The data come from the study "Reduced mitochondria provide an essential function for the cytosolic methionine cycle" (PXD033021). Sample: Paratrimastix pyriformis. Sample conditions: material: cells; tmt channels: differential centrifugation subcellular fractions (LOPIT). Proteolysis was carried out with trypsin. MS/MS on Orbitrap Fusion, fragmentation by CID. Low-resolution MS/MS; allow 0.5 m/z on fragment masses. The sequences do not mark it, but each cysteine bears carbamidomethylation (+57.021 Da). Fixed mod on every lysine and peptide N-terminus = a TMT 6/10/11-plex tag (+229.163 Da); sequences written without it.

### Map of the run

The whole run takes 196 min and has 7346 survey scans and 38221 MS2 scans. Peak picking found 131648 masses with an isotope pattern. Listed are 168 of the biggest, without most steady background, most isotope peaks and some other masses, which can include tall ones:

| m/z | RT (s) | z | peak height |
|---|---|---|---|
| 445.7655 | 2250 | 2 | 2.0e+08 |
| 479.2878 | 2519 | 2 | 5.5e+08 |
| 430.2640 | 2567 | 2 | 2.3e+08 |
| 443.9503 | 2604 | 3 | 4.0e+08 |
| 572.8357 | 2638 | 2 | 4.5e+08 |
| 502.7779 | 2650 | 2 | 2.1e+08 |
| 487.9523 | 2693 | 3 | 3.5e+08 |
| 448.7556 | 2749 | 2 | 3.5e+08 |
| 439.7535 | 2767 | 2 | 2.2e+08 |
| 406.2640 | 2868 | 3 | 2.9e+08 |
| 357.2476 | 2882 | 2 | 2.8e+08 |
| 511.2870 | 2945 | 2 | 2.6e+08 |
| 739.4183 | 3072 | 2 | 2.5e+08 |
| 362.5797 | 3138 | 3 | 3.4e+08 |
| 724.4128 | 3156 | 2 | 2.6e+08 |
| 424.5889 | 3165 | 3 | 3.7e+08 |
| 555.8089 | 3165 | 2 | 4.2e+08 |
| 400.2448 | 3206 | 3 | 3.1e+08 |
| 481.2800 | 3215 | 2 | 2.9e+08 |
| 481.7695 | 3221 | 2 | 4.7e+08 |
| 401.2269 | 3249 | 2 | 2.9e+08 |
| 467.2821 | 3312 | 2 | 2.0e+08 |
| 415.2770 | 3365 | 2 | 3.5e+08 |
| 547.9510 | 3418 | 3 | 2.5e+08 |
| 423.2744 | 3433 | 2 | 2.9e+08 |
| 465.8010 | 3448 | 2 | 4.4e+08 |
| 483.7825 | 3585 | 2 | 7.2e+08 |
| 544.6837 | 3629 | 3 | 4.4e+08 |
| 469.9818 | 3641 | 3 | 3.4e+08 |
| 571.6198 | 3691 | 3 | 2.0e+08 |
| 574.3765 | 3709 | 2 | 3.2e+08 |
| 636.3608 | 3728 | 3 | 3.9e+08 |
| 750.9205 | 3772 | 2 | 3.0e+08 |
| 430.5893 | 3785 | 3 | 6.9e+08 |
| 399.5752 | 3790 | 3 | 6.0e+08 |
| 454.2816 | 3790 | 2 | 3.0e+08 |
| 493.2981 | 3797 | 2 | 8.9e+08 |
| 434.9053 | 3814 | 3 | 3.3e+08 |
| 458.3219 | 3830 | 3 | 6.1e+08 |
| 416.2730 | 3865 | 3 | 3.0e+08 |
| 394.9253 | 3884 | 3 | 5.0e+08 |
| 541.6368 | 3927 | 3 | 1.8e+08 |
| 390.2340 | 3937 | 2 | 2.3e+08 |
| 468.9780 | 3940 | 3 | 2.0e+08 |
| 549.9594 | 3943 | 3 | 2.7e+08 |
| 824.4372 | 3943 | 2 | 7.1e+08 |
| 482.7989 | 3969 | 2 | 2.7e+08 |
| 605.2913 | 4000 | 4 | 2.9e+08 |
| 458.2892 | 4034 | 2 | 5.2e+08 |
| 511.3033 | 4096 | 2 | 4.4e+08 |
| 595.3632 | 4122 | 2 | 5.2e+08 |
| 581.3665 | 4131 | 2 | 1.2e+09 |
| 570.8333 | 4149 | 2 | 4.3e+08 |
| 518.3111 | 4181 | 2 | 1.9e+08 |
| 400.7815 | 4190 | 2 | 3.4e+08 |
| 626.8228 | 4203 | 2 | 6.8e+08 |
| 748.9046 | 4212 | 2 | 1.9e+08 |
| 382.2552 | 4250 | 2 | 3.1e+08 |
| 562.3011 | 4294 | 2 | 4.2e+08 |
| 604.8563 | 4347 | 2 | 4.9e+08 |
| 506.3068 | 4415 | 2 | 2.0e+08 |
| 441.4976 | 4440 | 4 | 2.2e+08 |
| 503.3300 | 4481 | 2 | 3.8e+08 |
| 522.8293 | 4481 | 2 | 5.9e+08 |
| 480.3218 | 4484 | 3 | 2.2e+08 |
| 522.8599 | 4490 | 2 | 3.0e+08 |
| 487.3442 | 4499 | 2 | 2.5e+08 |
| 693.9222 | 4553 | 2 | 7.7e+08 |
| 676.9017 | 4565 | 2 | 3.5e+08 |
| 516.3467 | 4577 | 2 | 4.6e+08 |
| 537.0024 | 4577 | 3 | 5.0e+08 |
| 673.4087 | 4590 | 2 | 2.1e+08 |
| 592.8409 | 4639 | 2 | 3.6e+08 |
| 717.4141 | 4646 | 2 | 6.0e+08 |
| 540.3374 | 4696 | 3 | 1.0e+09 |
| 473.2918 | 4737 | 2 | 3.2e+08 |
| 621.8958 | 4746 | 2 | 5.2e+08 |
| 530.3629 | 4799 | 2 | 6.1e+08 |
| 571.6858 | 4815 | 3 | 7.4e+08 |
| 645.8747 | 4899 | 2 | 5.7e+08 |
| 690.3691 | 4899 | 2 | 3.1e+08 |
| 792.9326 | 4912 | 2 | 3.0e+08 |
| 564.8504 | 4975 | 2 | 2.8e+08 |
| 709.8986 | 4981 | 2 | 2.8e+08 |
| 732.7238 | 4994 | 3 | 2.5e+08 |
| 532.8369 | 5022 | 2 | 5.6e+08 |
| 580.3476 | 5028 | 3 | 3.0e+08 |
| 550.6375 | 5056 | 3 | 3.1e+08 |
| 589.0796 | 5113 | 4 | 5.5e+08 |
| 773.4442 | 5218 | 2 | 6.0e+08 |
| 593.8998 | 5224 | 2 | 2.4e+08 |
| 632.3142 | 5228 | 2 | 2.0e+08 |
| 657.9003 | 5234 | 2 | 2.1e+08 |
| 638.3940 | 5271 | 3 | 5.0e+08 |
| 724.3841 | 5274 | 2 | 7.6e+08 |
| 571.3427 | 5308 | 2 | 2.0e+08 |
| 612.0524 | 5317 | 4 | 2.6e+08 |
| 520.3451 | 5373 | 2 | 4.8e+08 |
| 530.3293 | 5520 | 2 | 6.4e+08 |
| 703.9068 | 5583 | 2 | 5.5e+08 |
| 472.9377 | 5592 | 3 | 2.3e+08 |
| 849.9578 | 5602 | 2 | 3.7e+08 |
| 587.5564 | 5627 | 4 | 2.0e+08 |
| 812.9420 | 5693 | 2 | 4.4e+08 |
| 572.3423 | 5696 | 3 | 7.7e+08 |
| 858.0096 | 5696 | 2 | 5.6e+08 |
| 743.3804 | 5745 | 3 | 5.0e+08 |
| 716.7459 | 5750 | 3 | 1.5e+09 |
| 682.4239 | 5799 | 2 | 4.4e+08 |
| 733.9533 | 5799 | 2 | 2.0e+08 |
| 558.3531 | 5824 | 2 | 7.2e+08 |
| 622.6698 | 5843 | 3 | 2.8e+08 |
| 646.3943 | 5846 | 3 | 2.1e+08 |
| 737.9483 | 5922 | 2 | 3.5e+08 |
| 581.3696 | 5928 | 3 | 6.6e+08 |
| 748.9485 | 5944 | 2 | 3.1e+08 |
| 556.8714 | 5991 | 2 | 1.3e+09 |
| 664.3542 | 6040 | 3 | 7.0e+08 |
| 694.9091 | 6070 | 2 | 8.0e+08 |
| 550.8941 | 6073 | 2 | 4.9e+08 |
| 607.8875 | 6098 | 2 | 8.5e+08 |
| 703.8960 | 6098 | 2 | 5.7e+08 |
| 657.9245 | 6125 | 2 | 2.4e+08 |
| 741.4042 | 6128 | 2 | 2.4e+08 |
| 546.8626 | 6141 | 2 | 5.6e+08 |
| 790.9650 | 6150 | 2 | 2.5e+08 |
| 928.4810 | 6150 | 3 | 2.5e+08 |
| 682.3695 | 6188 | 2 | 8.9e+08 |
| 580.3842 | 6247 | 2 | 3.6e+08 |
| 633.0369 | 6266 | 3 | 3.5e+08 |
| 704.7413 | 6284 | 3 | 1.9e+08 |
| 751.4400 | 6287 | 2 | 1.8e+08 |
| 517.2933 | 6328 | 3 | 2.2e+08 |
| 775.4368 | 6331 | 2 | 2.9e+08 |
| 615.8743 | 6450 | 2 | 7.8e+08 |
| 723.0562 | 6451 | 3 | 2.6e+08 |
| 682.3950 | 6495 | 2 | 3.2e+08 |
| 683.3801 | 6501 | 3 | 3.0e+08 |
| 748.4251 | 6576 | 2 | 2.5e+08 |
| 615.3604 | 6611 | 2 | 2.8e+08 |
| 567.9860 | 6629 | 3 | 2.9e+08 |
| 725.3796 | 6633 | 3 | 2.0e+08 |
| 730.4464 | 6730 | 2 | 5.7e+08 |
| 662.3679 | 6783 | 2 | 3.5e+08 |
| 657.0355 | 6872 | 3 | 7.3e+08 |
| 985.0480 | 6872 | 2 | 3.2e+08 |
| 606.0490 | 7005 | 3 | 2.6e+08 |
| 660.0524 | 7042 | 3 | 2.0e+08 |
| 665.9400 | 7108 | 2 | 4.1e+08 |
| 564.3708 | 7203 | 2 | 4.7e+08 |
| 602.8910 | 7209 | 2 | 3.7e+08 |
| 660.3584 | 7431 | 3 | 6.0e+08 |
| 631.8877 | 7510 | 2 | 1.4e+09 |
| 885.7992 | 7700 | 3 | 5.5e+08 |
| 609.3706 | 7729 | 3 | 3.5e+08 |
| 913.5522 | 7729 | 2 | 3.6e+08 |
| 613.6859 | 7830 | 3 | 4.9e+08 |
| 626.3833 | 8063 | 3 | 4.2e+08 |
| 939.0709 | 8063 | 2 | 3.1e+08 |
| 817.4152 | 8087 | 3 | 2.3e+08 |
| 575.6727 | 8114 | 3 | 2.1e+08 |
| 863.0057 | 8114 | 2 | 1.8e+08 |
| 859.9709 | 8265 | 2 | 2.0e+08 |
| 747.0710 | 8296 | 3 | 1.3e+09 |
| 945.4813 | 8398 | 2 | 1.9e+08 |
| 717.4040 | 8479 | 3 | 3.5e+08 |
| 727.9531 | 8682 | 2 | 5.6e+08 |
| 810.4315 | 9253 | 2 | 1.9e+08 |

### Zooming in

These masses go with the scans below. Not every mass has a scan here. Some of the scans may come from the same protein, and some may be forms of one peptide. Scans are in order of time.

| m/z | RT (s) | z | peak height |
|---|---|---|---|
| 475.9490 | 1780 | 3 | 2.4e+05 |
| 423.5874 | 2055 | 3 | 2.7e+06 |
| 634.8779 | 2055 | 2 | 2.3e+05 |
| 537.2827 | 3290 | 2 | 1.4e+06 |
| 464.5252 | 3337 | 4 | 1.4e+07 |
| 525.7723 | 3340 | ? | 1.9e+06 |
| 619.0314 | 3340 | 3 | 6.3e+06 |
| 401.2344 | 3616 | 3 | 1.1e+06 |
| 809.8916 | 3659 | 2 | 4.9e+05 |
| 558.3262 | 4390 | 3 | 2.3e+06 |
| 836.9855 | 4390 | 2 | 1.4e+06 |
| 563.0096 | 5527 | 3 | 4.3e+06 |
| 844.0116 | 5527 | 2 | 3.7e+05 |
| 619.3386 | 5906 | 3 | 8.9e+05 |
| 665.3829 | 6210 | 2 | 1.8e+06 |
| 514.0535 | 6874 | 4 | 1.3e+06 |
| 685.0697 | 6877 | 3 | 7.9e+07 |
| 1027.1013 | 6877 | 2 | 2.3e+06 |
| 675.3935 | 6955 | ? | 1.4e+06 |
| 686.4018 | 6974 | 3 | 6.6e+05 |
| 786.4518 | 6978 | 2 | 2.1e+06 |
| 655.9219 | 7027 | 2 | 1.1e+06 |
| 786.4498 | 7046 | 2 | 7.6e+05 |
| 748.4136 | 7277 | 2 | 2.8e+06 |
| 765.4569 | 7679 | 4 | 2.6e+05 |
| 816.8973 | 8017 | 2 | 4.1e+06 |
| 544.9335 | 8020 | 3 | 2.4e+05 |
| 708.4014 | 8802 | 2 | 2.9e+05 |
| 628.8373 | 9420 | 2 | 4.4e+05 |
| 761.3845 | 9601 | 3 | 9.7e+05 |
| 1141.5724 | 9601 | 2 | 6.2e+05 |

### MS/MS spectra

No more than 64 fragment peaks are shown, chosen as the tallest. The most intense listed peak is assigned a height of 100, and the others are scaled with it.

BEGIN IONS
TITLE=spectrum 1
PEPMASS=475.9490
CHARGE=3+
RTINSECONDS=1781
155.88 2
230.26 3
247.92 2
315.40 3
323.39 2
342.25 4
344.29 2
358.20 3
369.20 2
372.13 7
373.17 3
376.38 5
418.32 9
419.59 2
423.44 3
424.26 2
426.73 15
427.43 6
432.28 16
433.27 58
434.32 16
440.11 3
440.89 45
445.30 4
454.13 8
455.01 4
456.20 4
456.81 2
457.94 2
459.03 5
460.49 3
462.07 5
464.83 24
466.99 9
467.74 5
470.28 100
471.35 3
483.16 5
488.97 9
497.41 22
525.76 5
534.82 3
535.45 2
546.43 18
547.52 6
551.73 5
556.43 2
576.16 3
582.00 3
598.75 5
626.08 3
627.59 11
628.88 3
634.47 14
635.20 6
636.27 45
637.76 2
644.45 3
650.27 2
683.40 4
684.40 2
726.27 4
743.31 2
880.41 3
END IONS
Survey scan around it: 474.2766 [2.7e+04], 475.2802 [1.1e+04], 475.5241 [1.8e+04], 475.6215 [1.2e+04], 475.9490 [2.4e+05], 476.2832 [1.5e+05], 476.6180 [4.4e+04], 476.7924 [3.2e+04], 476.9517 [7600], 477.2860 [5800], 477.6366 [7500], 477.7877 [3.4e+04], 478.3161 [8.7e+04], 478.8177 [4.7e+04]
Rank 1: RQ[Deamidated]NNHIGK
Estimated confidence: low, 50%
Next best: RQN[Deamidated]NHIGK (very low, 35%); RQNN[Deamidated]HIGK (very low, 10%)
From: 60S ribosomal protein L11 (PAPYR_9402, A0ABQ8UFL0)
Annotated peaks under the best match: 376.38 is y1 | 433.27 is y2 | 434.32 is y2 isotope | 440.89 is b5++ | 470.28 is p-H2O+++ | 497.41 is b6++ or b2-H2O | 546.43 is y3 | 547.52 is y3 isotope | 683.40 is y4 | 684.40 is y4 isotope | 743.31 is b4 | 880.41 is b5

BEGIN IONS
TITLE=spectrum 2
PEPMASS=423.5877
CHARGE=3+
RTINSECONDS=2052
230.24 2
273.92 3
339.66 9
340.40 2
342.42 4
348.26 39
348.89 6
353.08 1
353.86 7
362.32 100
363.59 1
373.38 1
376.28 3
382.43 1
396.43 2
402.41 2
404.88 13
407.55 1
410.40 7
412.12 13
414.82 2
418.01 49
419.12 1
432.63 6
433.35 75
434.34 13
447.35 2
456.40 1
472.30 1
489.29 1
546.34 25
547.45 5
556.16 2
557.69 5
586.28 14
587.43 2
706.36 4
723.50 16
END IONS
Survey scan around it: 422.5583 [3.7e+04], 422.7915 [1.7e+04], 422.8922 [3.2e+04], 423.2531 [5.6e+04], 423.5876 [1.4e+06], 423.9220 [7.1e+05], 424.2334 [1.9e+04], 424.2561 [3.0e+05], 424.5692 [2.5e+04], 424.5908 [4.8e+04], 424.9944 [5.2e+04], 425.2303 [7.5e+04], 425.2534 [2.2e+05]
Rank 1: QNNHIGK
Estimated confidence: very high, 99%
From: 60S ribosomal protein L11 (PAPYR_9402, A0ABQ8UFL0)
Annotated peaks: 342.42 is y4++ | 362.32 is b4++ | 376.28 is y1 | 433.35 is y2 | 434.34 is y2 isotope | 546.34 is y3 | 547.45 is y3 isotope | 586.28 is b3 | 587.43 is b3 isotope | 706.36 is b4-NH3 | 723.50 is b4

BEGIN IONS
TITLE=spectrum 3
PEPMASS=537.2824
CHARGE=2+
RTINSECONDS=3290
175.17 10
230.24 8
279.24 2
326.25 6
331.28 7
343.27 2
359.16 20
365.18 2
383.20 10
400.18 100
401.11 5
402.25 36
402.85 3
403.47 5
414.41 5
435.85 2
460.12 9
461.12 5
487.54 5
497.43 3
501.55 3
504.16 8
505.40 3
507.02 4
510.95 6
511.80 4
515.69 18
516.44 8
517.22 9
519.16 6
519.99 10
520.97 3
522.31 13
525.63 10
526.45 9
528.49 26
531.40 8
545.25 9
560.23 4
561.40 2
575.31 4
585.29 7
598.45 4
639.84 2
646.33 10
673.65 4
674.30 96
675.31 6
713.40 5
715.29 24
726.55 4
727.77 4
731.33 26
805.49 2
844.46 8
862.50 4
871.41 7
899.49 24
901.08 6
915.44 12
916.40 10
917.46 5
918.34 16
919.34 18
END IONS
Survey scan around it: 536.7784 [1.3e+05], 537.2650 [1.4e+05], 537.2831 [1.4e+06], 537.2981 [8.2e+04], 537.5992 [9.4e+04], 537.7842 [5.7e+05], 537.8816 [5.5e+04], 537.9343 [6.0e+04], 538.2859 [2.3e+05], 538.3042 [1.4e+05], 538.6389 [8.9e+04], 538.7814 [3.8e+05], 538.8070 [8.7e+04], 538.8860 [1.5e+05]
Rank 1: EWEGPAR
Estimated confidence: high, 95%
From: Interferon-related developmental regulator N-terminal domain-containing protein (PAPYR_4006, A0ABQ8UL64)
Annotated peaks: 175.17 is y1 | 331.28 is a1 | 343.27 is y3 | 359.16 is b1 | 383.20 is y4-NH3 | 400.18 is y4 | 401.11 is y4 isotope | 517.22 is a2 | 528.49 is p-H2O++ | 545.25 is b2 | 646.33 is a3 | 674.30 is b3 | 675.31 is b3 isotope | 713.40 is b4-H2O | 715.29 is y6 | 731.33 is b4 | 871.41 is a6 | 899.49 is b6

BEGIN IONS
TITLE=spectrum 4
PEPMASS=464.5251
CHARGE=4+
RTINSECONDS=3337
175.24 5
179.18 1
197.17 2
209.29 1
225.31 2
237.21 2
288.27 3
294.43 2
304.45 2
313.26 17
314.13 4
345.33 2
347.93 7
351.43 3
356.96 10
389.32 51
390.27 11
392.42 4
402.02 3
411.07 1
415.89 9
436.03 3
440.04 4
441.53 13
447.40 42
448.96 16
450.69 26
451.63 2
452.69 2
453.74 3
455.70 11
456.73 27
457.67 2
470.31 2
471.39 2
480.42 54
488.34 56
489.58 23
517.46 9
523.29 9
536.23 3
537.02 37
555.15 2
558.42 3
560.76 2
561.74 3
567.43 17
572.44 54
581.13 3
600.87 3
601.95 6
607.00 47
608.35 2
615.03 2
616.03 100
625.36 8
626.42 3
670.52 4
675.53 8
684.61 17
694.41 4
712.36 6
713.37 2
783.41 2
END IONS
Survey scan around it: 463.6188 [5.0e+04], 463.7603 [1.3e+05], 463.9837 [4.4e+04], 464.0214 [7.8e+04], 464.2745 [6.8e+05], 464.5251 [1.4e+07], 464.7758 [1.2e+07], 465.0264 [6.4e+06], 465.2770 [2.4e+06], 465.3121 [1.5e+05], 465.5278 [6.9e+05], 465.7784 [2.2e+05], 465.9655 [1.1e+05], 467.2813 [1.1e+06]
Rank 1: KNEEIASHVTIR
Estimated confidence: very high, 99%
From: 60S ribosomal protein L11 (PAPYR_9402, A0ABQ8UFL0)
Annotated peaks: 175.24 is y1 | 288.27 is y2 | 313.26 is y5++ | 351.43 is b2++ | 356.96 is y6++ | 389.32 is y3 | 390.27 is y3 isotope | 392.42 is y7++ | 415.89 is b3++ | 448.96 is y8++ | 456.73 is b8+++ | 470.31 is y4-H2O | 480.42 is b4++ | 488.34 is y4 | 537.02 is b5++ | 572.44 is b6++ | 607.00 is b7-H2O++ | 616.03 is b7++ | 625.36 is y5 | 626.42 is y5 isotope | 675.53 is b8-H2O++ | 684.61 is b8++ | 712.36 is y6 | 713.37 is y6 isotope | 783.41 is y7

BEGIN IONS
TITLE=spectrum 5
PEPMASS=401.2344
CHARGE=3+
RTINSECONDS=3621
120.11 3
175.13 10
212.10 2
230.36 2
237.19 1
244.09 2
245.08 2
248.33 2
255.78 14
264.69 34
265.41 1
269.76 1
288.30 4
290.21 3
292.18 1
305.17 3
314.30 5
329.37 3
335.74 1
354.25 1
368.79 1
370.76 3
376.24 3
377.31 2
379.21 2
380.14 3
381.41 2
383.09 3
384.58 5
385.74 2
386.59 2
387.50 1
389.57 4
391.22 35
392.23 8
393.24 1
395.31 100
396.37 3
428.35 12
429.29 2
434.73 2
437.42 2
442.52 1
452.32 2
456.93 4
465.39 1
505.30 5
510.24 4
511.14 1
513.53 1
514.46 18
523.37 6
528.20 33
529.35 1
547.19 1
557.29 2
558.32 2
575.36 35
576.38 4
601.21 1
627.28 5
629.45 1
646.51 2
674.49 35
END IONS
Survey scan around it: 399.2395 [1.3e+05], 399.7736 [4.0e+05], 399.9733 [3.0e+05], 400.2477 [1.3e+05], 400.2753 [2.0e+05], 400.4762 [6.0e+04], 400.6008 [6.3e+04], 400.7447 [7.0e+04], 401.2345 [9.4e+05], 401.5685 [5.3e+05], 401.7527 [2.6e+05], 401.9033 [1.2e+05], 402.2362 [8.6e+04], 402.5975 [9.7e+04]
Rank 1: VVFVHTDR
Estimated confidence: very high, 99%
From: Crp/Fnr family transcriptional regulator (PAPYR_1900, A0ABQ8URL4)
Annotated peaks: 120.11 is immonium F | 175.13 is y1 | 255.78 is y4-H2O++ | 264.69 is y4++ | 290.21 is y2 | 314.30 is y5++ | 391.22 is y3 | 392.23 is y3 isotope | 395.31 is p-H2O+++ | 428.35 is b2 | 429.29 is b2 isotope | 456.93 is b6++ | 510.24 is y4-H2O | 511.14 is y4-H2O isotope | 514.46 is b7++ | 528.20 is y4 | 529.35 is y4 isotope | 575.36 is b3 | 576.38 is b3 isotope | 627.28 is y5 | 674.49 is b4

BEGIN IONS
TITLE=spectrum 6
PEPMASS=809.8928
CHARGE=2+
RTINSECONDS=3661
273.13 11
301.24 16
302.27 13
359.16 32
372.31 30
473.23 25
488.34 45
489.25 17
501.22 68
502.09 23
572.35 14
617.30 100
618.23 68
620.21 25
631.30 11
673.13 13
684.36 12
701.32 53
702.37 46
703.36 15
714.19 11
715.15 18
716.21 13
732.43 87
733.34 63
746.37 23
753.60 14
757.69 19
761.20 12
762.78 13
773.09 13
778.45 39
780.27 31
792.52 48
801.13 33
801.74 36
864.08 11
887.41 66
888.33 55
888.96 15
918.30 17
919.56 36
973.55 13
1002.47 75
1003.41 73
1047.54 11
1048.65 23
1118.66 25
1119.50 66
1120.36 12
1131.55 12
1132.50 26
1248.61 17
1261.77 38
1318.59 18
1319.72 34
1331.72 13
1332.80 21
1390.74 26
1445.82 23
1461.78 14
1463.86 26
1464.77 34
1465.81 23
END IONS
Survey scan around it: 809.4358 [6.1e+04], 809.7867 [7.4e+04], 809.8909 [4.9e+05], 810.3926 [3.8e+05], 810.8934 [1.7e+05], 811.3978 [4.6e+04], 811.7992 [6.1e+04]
Rank 1: AAEAEADDEEALR
Estimated confidence: very high, 99%
From: Uncharacterized protein (PAPYR_1191, A0ABQ8USD1)
Annotated peaks: 273.13 is a1 | 301.24 is b1 | 359.16 is y3 | 372.31 is b2 | 473.23 is a3 | 488.34 is y4 | 489.25 is y4 isotope | 501.22 is b3 | 502.09 is b3 isotope | 572.35 is b4 | 617.30 is y5 | 701.32 is b5 | 732.43 is y6 | 801.13 is p-H2O++ | 801.74 is p-NH3++ | 887.41 is b7 | 918.30 is y8 | 1002.47 is b8 | 1047.54 is y9 | 1118.66 is y10 | 1131.55 is b9 | 1318.59 is y12 | 1331.72 is b11

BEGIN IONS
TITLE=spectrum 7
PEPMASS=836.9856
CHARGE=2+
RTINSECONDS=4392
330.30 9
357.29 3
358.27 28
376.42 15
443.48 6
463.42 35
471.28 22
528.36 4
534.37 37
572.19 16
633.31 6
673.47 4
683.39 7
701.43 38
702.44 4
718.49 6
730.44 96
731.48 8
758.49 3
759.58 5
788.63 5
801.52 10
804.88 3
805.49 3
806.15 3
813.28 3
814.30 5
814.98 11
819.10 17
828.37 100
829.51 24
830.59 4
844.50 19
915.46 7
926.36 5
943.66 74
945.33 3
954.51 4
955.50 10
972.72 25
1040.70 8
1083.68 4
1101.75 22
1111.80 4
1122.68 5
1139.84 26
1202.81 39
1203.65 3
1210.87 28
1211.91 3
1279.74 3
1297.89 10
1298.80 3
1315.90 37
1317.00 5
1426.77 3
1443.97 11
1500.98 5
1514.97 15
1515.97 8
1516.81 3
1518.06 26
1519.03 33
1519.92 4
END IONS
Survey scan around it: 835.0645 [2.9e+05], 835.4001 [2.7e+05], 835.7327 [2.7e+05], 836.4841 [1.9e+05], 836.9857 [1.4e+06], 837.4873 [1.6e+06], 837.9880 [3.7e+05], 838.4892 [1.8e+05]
Rank 1: QLTEQNPVASK
Estimated confidence: very high, 99%
From: 60S ribosomal protein L11 (PAPYR_9402, A0ABQ8UFL0)
Annotated peaks: 330.30 is a1 | 358.27 is b1 | 376.42 is y1 | 443.48 is a2 | 463.42 is y2 | 471.28 is b2 | 534.37 is y3 | 572.19 is b3 | 673.47 is a4 | 683.39 is b4-H2O | 701.43 is b4 | 702.44 is b4 isotope | 730.44 is y5 | 731.48 is y5 isotope | 801.52 is a5 | 828.37 is p-H2O++ | 844.50 is y6 | 943.66 is b6 | 972.72 is y7 | 1040.70 is b7 | 1083.68 is y8-H2O | 1101.75 is y8 | 1111.80 is a8 | 1122.68 is b8-NH3 | 1139.84 is b8 | 1202.81 is y9 | 1203.65 is y9 isotope | 1210.87 is b9 | 1211.91 is b9 isotope | 1279.74 is b10-H2O | 1297.89 is b10 | 1315.90 is y10 | 1317.00 is y10 isotope

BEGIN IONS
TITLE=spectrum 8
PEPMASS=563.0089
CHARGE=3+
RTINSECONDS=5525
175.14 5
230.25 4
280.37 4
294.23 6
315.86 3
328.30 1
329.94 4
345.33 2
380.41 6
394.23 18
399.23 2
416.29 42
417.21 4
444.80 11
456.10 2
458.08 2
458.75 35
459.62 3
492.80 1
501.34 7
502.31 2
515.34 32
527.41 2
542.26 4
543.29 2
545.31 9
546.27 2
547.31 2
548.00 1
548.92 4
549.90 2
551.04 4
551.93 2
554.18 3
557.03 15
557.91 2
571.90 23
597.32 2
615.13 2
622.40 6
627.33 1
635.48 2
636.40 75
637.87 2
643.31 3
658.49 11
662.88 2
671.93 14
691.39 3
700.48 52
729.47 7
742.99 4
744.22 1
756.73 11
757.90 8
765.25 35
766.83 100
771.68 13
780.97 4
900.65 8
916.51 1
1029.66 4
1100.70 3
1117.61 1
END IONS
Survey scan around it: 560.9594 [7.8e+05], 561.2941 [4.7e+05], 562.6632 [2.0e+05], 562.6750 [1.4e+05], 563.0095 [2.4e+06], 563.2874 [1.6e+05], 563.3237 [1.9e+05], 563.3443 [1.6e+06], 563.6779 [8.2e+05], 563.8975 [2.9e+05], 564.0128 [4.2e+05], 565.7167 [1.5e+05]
Rank 1: KAEEILEAGLR
Estimated confidence: very high, 99%
From: 60S ribosomal protein L11 (PAPYR_9402, A0ABQ8UFL0)
Annotated peaks: 175.14 is y1 | 294.23 is b1++ | 394.23 is b3++ | 399.23 is y4-NH3 | 416.29 is y4 | 417.21 is y4 isotope | 458.75 is b4++ | 515.34 is y9++ or b5++ | 545.31 is y5 | 546.27 is y5 isotope | 551.04 is y10++ | 557.03 is p-H2O+++ | 571.90 is b6++ | 636.40 is b7++ | 658.49 is b2 or y6 | 671.93 is b8++ | 691.39 is b9-H2O++ | 700.48 is b9++ | 756.73 is b10++ | 771.68 is y7 | 900.65 is y8 | 1100.70 is y10

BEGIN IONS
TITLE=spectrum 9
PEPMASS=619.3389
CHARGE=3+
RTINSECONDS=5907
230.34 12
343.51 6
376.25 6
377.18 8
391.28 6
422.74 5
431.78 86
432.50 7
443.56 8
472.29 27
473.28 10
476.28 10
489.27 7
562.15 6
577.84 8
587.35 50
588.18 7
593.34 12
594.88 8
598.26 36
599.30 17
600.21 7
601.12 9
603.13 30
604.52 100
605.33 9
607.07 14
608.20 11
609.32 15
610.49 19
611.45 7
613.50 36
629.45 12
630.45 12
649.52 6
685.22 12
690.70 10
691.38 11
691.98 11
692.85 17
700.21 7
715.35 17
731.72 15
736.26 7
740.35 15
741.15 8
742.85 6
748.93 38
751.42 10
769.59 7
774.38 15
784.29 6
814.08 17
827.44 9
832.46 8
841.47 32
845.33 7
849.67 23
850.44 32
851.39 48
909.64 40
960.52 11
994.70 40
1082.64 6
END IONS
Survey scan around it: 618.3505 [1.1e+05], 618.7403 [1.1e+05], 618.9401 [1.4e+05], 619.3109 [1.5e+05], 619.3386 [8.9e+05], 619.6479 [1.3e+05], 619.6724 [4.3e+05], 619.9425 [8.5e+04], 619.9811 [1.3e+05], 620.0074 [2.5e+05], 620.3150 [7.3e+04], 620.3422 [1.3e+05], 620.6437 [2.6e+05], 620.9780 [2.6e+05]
Rank 1: FVQFQDAYRPLSR
Estimated confidence: very high, 99%
From: Uncharacterized protein (PAPYR_1191, A0ABQ8USD1)
Annotated peaks: 377.18 is b1 | 431.78 is y7++ | 472.29 is y4 | 473.28 is y4 isotope | 476.28 is b2 | 604.52 is b3 | 605.33 is b3 isotope | 610.49 is y5-H2O | 613.50 is p-H2O+++ | 692.85 is b9++ | 740.35 is y12++ | 751.42 is b4 | 841.47 is b12++ | 994.70 is b6

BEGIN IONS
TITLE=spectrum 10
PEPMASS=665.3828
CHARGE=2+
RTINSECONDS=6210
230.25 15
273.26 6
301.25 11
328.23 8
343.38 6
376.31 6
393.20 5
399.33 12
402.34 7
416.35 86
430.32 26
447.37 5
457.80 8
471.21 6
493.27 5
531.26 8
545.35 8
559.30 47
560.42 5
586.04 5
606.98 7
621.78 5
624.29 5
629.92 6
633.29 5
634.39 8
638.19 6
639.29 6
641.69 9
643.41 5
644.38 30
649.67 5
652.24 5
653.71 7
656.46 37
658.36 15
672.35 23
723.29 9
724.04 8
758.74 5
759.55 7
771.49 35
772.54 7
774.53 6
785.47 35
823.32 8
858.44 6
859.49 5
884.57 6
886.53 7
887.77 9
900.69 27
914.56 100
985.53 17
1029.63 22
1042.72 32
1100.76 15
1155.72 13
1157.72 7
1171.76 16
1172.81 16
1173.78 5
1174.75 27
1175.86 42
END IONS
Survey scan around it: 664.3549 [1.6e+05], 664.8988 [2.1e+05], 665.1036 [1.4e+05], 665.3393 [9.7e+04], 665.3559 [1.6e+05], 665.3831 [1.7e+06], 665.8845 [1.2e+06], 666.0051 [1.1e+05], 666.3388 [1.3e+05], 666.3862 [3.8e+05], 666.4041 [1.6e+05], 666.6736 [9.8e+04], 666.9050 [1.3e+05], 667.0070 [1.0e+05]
Relative to scan 8, this peptide measures about 357.25 Da lighter. The peaks in common include that scan's y4, y5, y7 and y8.
Rank 1: AEEILEAGLR
Estimated confidence: very high, 99%
From: 60S ribosomal protein L11 (PAPYR_9402, A0ABQ8UFL0)
Annotated peaks: 301.25 is b1 | 328.23 is y3-NH3 | 399.33 is y4-NH3 | 402.34 is a2 | 416.35 is y4 | 430.32 is b2 | 531.26 is a3 | 545.35 is y5 | 559.30 is b3 | 560.42 is b3 isotope | 644.38 is a4 | 656.46 is p-H2O++ | 658.36 is y6 | 672.35 is b4 | 771.49 is y7 | 772.54 is y7 isotope | 785.47 is b5 | 886.53 is a6 | 900.69 is y8 | 914.56 is b6 | 985.53 is b7 | 1029.63 is y9 | 1042.72 is b8 | 1155.72 is b9

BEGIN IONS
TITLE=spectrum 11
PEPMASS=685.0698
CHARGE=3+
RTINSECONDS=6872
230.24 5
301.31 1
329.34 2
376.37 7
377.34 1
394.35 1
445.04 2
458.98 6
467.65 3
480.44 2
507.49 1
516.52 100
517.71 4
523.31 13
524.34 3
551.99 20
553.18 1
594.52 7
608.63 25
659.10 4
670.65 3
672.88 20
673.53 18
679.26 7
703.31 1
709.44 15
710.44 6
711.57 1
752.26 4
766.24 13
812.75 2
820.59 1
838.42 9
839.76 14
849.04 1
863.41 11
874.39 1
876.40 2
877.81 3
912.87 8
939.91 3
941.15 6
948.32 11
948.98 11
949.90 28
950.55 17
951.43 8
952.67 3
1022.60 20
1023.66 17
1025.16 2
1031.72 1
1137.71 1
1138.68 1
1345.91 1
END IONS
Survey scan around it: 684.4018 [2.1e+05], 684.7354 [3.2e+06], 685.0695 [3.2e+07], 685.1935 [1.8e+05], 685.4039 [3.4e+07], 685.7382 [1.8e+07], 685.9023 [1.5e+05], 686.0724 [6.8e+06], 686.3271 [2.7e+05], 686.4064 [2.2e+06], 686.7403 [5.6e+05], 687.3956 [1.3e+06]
Rank 1: VTKEDAIEWFK
Estimated confidence: very high, 99%
From: 60S ribosomal protein L11 (PAPYR_9402, A0ABQ8UFL0)
Annotated peaks: 329.34 is b1 | 376.37 is y1 | 377.34 is y1 isotope | 458.98 is b4++ | 516.52 is b5++ | 523.31 is y2 | 524.34 is y2 isotope | 551.99 is b6++ | 608.63 is b7++ | 672.88 is b8++ | 679.26 is p-H2O+++ | 709.44 is y3 | 710.44 is y3 isotope | 766.24 is b9++ | 838.42 is y4 | 839.76 is b10++ | 863.41 is y10++ | 1022.60 is y6

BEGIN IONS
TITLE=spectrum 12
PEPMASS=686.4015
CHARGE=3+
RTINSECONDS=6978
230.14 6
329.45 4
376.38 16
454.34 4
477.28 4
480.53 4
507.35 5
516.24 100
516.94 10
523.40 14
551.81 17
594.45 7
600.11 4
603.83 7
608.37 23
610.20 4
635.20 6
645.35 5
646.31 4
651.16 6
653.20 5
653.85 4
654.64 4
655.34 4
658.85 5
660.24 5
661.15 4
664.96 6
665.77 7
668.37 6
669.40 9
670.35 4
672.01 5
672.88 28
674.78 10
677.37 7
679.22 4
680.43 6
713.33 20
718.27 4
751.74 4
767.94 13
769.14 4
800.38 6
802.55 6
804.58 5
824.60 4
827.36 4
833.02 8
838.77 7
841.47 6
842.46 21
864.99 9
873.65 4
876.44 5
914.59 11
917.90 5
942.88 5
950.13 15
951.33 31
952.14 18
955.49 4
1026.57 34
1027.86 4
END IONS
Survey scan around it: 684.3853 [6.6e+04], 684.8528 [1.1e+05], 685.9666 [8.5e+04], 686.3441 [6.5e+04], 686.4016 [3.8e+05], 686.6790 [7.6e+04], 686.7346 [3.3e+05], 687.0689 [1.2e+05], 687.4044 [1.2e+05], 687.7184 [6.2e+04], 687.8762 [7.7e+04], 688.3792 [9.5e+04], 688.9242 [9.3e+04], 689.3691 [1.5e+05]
Relative to scan 11, this peptide measures about 4.00 Da heavier. Recurring here: scan 11's b5++, b6++, b7++, b8++, y1 and y2. Shifted by that mass, divided by the ion's charge: that scan's b9++ to 767.94, b10++ to 841.47, y3 to 713.33, y4 to 842.46, y6 to 1026.57.
Rank 1: VTKEDAIEW[Trp->Kynurenin]FK
Estimated confidence: high, 90%
From: 60S ribosomal protein L11 (PAPYR_9402, A0ABQ8UFL0)
Annotated peaks: 376.38 is y1 | 516.24 is b5++ | 523.40 is y2 | 551.81 is b6++ | 608.37 is b7++ | 672.88 is b8++ | 713.33 is y3 | 767.94 is b9++ | 841.47 is b10++ | 842.46 is y4 | 864.99 is y10++ | 955.49 is y5 | 1026.57 is y6

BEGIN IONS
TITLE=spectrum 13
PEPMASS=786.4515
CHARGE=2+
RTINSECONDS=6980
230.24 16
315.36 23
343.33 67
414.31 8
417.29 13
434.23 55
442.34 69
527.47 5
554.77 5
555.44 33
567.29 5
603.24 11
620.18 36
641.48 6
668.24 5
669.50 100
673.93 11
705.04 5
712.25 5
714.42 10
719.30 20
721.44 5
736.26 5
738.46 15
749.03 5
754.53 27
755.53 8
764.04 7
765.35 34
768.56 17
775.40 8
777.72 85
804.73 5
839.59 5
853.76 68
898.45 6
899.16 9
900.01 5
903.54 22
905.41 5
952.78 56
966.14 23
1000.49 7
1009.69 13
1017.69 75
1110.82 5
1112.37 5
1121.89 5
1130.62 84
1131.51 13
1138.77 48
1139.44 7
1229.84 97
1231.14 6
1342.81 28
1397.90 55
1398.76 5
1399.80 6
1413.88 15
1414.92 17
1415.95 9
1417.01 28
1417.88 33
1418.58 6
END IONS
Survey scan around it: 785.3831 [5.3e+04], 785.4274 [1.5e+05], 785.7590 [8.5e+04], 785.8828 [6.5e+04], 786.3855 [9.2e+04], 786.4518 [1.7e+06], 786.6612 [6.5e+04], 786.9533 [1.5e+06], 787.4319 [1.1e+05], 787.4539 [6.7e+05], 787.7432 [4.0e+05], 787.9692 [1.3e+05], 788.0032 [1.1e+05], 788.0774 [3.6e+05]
Rank 1: LVLNIAVGESGDR
Estimated confidence: very high, 99%
From: 60S ribosomal protein L11 (PAPYR_9402, A0ABQ8UFL0)
Annotated peaks: 315.36 is a1 | 343.33 is b1 | 414.31 is a2 | 417.29 is y4-NH3 | 434.23 is y4 | 442.34 is b2 | 527.47 is a3 | 555.44 is b3 | 603.24 is y6-NH3 | 620.18 is y6 | 641.48 is a4 | 669.50 is b4 | 719.30 is y7 | 754.53 is a5 | 777.72 is p-H2O++ | 853.76 is b6 | 903.54 is y9 | 952.78 is b7 | 1000.49 is y10-NH3 | 1009.69 is b8 | 1017.69 is y10 | 1110.82 is a9 | 1130.62 is y11 | 1131.51 is y11 isotope | 1138.77 is b9 | 1229.84 is y12 | 1397.90 is b12 | 1398.76 is b12 isotope

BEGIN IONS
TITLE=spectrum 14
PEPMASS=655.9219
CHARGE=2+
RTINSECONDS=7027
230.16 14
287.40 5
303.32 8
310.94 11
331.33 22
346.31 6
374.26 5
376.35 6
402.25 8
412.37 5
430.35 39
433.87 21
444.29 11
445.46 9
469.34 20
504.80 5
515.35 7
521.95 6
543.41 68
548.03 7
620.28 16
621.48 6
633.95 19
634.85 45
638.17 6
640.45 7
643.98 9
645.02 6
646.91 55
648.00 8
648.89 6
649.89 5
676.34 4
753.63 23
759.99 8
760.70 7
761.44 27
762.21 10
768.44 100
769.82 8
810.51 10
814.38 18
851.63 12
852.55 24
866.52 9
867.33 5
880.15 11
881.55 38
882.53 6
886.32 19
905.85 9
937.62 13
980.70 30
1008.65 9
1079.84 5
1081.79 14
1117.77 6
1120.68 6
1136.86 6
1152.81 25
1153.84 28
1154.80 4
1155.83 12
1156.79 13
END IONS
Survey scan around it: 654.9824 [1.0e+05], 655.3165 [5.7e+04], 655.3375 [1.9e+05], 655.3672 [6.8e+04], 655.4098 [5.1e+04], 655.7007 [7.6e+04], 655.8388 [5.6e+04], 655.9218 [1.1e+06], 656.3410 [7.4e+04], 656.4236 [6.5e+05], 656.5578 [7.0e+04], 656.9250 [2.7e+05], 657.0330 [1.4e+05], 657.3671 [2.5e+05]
Rank 1: TVLPILAAAGR
Estimated confidence: very high, 99%
From: VASt domain-containing protein (PAPYR_5228, A0ABQ8UN80)
Annotated peaks: 303.32 is y3 or a1 | 331.33 is b1 | 374.26 is y4 | 402.25 is a2 | 412.37 is b2-H2O | 430.35 is b2 | 515.35 is a3 | 543.41 is b3 | 640.45 is b4 | 646.91 is p-H2O++ | 753.63 is b5 | 768.44 is y8 | 866.52 is b6 | 867.33 is b6 isotope | 881.55 is y9 | 882.53 is y9 isotope | 937.62 is b7 | 980.70 is y10 | 1008.65 is b8 | 1079.84 is b9 | 1136.86 is b10

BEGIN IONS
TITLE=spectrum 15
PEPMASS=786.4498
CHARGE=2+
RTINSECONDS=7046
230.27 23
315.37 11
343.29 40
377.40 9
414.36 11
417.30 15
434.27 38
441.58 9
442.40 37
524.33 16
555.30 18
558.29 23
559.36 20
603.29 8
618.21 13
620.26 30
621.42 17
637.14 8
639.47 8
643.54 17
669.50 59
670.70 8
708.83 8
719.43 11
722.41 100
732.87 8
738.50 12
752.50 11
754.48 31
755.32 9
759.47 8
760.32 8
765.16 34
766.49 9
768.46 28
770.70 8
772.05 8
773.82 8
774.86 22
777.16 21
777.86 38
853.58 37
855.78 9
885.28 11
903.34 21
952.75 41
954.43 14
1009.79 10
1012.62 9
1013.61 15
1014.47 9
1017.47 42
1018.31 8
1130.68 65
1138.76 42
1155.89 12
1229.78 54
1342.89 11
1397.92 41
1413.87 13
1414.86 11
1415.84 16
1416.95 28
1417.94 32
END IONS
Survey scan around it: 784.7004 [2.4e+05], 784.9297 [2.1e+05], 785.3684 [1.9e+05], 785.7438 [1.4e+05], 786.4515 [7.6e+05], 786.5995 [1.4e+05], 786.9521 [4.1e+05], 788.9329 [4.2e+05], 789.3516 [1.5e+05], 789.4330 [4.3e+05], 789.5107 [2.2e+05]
Same precursor as scan 13. The peaks in common include scan 13's b12, y4, y6, y7, y9, y10, y11 and y12.
Rank 1: LVLNIAVGESGDR
Estimated confidence: very high, 99%
From: 60S ribosomal protein L11 (PAPYR_9402, A0ABQ8UFL0)
Annotated peaks: 315.37 is a1 | 343.29 is b1 | 414.36 is a2 | 417.30 is y4-NH3 | 434.27 is y4 | 442.40 is b2 | 555.30 is b3 | 603.29 is y6-NH3 | 620.26 is y6 | 669.50 is b4 | 719.43 is y7 | 777.86 is p-H2O++ | 853.58 is b6 | 903.34 is y9 | 952.75 is b7 | 1009.79 is b8 | 1017.47 is y10 | 1018.31 is y10 isotope | 1130.68 is y11 | 1138.76 is b9 | 1229.78 is y12 | 1397.92 is b12

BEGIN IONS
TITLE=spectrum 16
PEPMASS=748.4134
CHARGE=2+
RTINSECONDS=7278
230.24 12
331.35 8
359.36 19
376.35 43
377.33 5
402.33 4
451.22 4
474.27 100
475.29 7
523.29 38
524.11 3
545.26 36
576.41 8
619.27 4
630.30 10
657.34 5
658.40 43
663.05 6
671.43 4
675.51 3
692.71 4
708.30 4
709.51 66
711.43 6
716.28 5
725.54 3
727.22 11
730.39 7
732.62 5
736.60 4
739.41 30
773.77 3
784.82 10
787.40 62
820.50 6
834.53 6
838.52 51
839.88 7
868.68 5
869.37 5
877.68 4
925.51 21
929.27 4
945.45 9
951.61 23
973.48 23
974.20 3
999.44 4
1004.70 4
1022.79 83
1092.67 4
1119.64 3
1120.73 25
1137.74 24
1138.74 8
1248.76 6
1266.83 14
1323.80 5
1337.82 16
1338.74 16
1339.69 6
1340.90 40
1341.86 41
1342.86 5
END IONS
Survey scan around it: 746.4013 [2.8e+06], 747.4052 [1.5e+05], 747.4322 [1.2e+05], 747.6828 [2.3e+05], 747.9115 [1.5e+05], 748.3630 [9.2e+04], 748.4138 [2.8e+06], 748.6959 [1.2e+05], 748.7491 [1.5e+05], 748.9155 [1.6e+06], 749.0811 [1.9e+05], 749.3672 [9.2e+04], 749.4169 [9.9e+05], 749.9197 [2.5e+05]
Relative to scan 11, the neutral mass is about 557.38 Da lighter. Shared peaks include scan 11's y1, y2, y3, y4 and y6.
Rank 1: EDAIEWFK
Estimated confidence: very high, 99%
From: 60S ribosomal protein L11 (PAPYR_9402, A0ABQ8UFL0)
Annotated peaks: 331.35 is a1 | 359.36 is b1 | 376.35 is y1 | 377.33 is y1 isotope | 474.27 is b2 | 475.29 is b2 isotope | 523.29 is y2 | 524.11 is y2 isotope | 545.26 is b3 | 658.40 is b4 | 709.51 is y3 | 739.41 is p-H2O++ | 787.40 is b5 | 820.50 is y4-H2O | 838.52 is y4 | 945.45 is a6 | 951.61 is y5 | 973.48 is b6 | 1004.70 is y6-H2O | 1022.79 is y6 | 1092.67 is a7 | 1119.64 is y7-H2O | 1120.73 is b7 or y7-NH3 | 1137.74 is y7 | 1138.74 is y7 isotope

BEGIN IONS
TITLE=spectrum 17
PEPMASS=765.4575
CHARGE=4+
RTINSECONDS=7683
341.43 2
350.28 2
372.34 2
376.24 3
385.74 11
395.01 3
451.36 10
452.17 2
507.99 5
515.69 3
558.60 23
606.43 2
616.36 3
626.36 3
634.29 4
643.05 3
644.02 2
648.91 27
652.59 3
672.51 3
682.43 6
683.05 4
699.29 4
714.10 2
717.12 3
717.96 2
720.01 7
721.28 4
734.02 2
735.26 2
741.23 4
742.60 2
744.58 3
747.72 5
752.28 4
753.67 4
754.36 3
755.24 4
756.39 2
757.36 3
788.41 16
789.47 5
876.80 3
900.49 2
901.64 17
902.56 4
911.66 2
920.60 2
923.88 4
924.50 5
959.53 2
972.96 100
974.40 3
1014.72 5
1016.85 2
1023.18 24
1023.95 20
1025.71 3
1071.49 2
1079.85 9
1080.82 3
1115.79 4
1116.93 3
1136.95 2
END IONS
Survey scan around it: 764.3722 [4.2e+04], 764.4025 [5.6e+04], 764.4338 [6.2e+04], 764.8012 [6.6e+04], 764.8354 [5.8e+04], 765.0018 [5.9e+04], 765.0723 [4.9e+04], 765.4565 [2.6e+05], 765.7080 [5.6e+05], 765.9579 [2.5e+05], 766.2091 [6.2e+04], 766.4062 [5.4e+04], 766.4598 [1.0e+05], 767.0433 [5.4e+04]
Rank 1: LTATTAIITPPKPSLQILDLSHNR
Estimated confidence: high, 90%
From: Uncharacterized protein (PAPYR_4990, A0ABQ8UPC3)
Annotated peaks: 451.36 is b7++ | 558.60 is b9++ | 616.36 is b4 | 626.36 is y5 | 788.41 is b6 | 789.47 is b6 isotope | 901.64 is b7 | 902.56 is b7 isotope | 972.96 is y15++ | 1014.72 is b8 | 1023.18 is y16++ | 1079.85 is y17++ | 1115.79 is b9 | 1116.93 is b9 isotope

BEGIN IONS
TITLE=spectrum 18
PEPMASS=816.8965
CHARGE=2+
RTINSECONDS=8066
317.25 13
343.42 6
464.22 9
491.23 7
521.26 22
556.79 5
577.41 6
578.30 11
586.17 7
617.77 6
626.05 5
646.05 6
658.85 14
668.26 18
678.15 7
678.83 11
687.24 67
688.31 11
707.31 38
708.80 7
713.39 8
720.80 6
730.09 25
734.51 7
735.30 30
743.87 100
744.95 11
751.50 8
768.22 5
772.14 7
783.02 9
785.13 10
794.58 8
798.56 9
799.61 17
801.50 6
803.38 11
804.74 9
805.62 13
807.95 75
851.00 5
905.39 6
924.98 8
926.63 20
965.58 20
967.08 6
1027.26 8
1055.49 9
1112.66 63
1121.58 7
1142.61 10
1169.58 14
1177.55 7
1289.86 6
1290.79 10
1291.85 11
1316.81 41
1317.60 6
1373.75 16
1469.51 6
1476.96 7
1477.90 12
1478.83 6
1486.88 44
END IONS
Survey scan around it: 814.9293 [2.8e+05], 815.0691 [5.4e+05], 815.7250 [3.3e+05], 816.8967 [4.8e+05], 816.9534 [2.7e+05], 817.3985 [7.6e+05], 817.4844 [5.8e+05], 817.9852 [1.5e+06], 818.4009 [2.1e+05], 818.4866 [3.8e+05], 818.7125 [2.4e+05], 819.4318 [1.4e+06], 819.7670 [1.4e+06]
Rank 1: NFSESGNFGFGIQ
Estimated confidence: very high, 99%
From: 60S ribosomal protein L11 (PAPYR_9402, A0ABQ8UFL0)
Annotated peaks: 317.25 is y3 | 464.22 is y4 | 491.23 is b2 | 521.26 is y5 | 578.30 is b3 | 668.26 is y6 | 707.31 is b4 | 794.58 is b5 | 807.95 is p-H2O++ | 926.63 is y9 | 965.58 is b7 | 1055.49 is y10 | 1112.66 is b8 | 1142.61 is y11 | 1169.58 is b9 | 1289.86 is y12 | 1316.81 is b10 | 1373.75 is b11 | 1486.88 is b12

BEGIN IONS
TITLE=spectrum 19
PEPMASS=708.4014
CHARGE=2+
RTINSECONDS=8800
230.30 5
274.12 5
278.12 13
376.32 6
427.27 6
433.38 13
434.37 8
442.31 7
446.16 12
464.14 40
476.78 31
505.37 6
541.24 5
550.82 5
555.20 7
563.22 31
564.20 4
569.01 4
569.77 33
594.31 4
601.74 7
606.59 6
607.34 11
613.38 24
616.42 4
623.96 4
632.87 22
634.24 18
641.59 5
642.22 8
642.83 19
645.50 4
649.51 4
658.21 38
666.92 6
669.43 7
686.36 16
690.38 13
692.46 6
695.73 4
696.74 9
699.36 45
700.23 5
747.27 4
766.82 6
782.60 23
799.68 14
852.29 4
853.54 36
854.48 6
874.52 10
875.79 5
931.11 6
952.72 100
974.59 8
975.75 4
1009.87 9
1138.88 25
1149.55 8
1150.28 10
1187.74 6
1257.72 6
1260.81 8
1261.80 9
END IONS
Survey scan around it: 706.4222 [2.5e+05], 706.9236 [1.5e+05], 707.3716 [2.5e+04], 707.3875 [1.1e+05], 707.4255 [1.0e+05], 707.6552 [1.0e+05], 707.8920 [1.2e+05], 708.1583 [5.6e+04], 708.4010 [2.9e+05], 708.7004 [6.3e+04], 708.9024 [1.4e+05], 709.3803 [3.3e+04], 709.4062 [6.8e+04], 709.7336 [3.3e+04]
Compared with scan 15, this peptide measures about 156.10 Da lighter. Recurring here: scan 15's b2, b4, b6, b7, b8 and b9. Shifted by that mass: scan 15's y4 to 278.12 (y3 here), y6 to 464.14 (y5 here), y7 to 563.22 (y6 here), y9 to 747.27 (y8 here), y11 to 974.59 (y10 here).
Rank 1: LVLNIAVGESGD
Estimated confidence: very high, 99%
From: 60S ribosomal protein L11 (PAPYR_9402, A0ABQ8UFL0)
Annotated peaks: 278.12 is y3 | 442.31 is b2 | 446.16 is y5-H2O | 464.14 is y5 | 563.22 is y6 | 564.20 is y6 isotope | 616.42 is y7-H2O | 634.24 is y7 | 641.59 is a4 | 669.43 is b4 | 699.36 is p-H2O++ | 747.27 is y8 | 782.60 is b5 | 853.54 is b6 | 854.48 is b6 isotope | 952.72 is b7 | 974.59 is y10 | 975.75 is y10 isotope | 1009.87 is b8 | 1138.88 is b9

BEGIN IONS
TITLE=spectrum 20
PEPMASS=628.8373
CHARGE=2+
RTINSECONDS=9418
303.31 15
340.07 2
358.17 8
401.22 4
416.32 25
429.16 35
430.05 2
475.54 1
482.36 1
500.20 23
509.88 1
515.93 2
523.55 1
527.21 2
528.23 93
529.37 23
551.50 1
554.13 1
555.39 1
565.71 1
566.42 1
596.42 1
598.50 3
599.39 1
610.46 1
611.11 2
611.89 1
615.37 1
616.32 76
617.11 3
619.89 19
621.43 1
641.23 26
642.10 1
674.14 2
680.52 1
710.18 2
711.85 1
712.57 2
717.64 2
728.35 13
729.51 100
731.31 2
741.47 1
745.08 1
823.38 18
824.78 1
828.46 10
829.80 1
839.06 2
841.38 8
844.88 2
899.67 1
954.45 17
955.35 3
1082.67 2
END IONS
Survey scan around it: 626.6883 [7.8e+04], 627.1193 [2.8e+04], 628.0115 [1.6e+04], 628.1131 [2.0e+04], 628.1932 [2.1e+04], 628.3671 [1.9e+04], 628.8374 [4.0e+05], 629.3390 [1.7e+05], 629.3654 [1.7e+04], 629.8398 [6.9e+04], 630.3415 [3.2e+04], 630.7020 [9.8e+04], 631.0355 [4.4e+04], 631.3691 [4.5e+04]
Rank 1: not identified

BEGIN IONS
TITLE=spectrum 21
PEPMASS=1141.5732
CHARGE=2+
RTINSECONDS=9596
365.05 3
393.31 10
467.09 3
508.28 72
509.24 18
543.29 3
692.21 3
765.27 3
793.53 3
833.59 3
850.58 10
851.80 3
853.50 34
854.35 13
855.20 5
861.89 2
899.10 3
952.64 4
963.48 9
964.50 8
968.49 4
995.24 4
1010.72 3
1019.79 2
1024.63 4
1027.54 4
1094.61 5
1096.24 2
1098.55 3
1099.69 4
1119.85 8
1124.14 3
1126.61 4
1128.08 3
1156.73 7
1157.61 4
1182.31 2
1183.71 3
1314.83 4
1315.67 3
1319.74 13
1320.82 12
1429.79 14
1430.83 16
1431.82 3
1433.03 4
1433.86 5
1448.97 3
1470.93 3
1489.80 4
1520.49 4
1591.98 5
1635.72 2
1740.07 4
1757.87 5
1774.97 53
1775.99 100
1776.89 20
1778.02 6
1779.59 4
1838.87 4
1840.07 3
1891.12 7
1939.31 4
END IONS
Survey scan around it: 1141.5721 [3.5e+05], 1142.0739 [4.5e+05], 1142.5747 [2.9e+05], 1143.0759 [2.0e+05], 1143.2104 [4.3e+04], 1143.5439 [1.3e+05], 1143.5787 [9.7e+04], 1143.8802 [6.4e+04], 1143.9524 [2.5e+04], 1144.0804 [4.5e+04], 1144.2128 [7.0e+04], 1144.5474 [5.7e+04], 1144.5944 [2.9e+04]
Rank 1: YDPSTGIYGMDFYVVLGR
Estimated confidence: very high, 99%
From: 60S ribosomal protein L11 (PAPYR_9402, A0ABQ8UFL0)
Annotated peaks: 393.31 is b1 | 508.28 is b2 | 509.24 is b2 isotope | 543.29 is y5 | 793.53 is b5 | 850.58 is b6 | 853.50 is y7 | 854.35 is y7 isotope | 963.48 is b7 | 968.49 is y8 | 1098.55 is a8 | 1099.69 is y9 | 1126.61 is b8 | 1156.73 is y10 | 1157.61 is y10 isotope | 1183.71 is b9 | 1314.83 is b10 | 1315.67 is b10 isotope | 1319.74 is y11 | 1320.82 is y11 isotope | 1429.79 is b11 | 1489.80 is y13 | 1757.87 is y16-NH3 | 1774.97 is y16 | 1838.87 is b14 | 1840.07 is b14 isotope

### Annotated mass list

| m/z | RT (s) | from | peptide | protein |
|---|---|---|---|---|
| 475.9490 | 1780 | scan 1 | RQ[Deamidated]NNHIGK (site uncertain) | 60S ribosomal protein L11 (A0ABQ8UFL0) |
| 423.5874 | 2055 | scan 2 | QNNHIGK | 60S ribosomal protein L11 (A0ABQ8UFL0) |
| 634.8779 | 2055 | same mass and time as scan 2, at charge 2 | QNNHIGK | 60S ribosomal protein L11 (A0ABQ8UFL0) |
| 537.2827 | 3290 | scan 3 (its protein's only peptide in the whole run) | EWEGPAR | Interferon-related developmental regulator N-terminal domain-containing protein (A0ABQ8UL64) (rests on one peptide) |
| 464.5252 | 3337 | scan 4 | KNEEIASHVTIR | 60S ribosomal protein L11 (A0ABQ8UFL0) |
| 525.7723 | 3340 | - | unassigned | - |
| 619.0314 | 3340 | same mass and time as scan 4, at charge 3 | KNEEIASHVTIR | 60S ribosomal protein L11 (A0ABQ8UFL0) |
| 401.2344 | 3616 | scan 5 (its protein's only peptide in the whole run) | VVFVHTDR | Crp/Fnr family transcriptional regulator (A0ABQ8URL4) (rests on one peptide) |
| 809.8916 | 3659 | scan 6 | AAEAEADDEEALR | Uncharacterized protein (A0ABQ8USD1) |
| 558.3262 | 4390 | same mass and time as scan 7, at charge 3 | QLTEQNPVASK | 60S ribosomal protein L11 (A0ABQ8UFL0) |
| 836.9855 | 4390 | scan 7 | QLTEQNPVASK | 60S ribosomal protein L11 (A0ABQ8UFL0) |
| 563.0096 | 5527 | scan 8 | KAEEILEAGLR | 60S ribosomal protein L11 (A0ABQ8UFL0) |
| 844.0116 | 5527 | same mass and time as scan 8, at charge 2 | KAEEILEAGLR | 60S ribosomal protein L11 (A0ABQ8UFL0) |
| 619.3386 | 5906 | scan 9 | FVQFQDAYRPLSR | Uncharacterized protein (A0ABQ8USD1) |
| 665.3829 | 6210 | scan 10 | AEEILEAGLR | 60S ribosomal protein L11 (A0ABQ8UFL0) |
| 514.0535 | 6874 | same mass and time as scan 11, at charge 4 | VTKEDAIEWFK | 60S ribosomal protein L11 (A0ABQ8UFL0) |
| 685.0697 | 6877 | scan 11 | VTKEDAIEWFK | 60S ribosomal protein L11 (A0ABQ8UFL0) |
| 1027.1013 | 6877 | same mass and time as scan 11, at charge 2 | VTKEDAIEWFK | 60S ribosomal protein L11 (A0ABQ8UFL0) |
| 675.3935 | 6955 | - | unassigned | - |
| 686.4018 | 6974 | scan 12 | VTKEDAIEW[Trp->Kynurenin]FK | 60S ribosomal protein L11 (A0ABQ8UFL0) |
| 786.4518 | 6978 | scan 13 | LVLNIAVGESGDR | 60S ribosomal protein L11 (A0ABQ8UFL0) |
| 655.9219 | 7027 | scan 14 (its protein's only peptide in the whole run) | TVLPILAAAGR | VASt domain-containing protein (A0ABQ8UN80) (rests on one peptide) |
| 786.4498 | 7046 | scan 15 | LVLNIAVGESGDR | 60S ribosomal protein L11 (A0ABQ8UFL0) |
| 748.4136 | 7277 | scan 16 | EDAIEWFK | 60S ribosomal protein L11 (A0ABQ8UFL0) |
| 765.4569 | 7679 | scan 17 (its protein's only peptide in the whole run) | LTATTAIITPPKPSLQILDLSHNR | Uncharacterized protein (A0ABQ8UPC3) (rests on one peptide) |
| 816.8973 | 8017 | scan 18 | NFSESGNFGFGIQ | 60S ribosomal protein L11 (A0ABQ8UFL0) |
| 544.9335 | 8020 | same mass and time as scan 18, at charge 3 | NFSESGNFGFGIQ | 60S ribosomal protein L11 (A0ABQ8UFL0) |
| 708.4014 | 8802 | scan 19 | LVLNIAVGESGD | 60S ribosomal protein L11 (A0ABQ8UFL0) |
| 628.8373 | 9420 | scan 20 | unassigned | - |
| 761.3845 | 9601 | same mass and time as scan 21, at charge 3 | YDPSTGIYGMDFYVVLGR | 60S ribosomal protein L11 (A0ABQ8UFL0) |
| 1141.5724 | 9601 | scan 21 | YDPSTGIYGMDFYVVLGR | 60S ribosomal protein L11 (A0ABQ8UFL0) |

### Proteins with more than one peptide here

- Scans 1, 2, 4, 7, 8, 10, 11, 12, 13, 15, 16, 18, 19 and 21: 12 peptides of 60S ribosomal protein L11 (PAPYR_9402, A0ABQ8UFL0). These scans cover residues 60-72, 82-92, 104-115, 118-128, 138-150, 159-176, 186-193 and 197-207 of its 489 residues.
- Scans 6 and 9: 2 peptides of Uncharacterized protein (PAPYR_1191, A0ABQ8USD1). These scans cover residues 424-436 and 658-670 of its 1411 residues.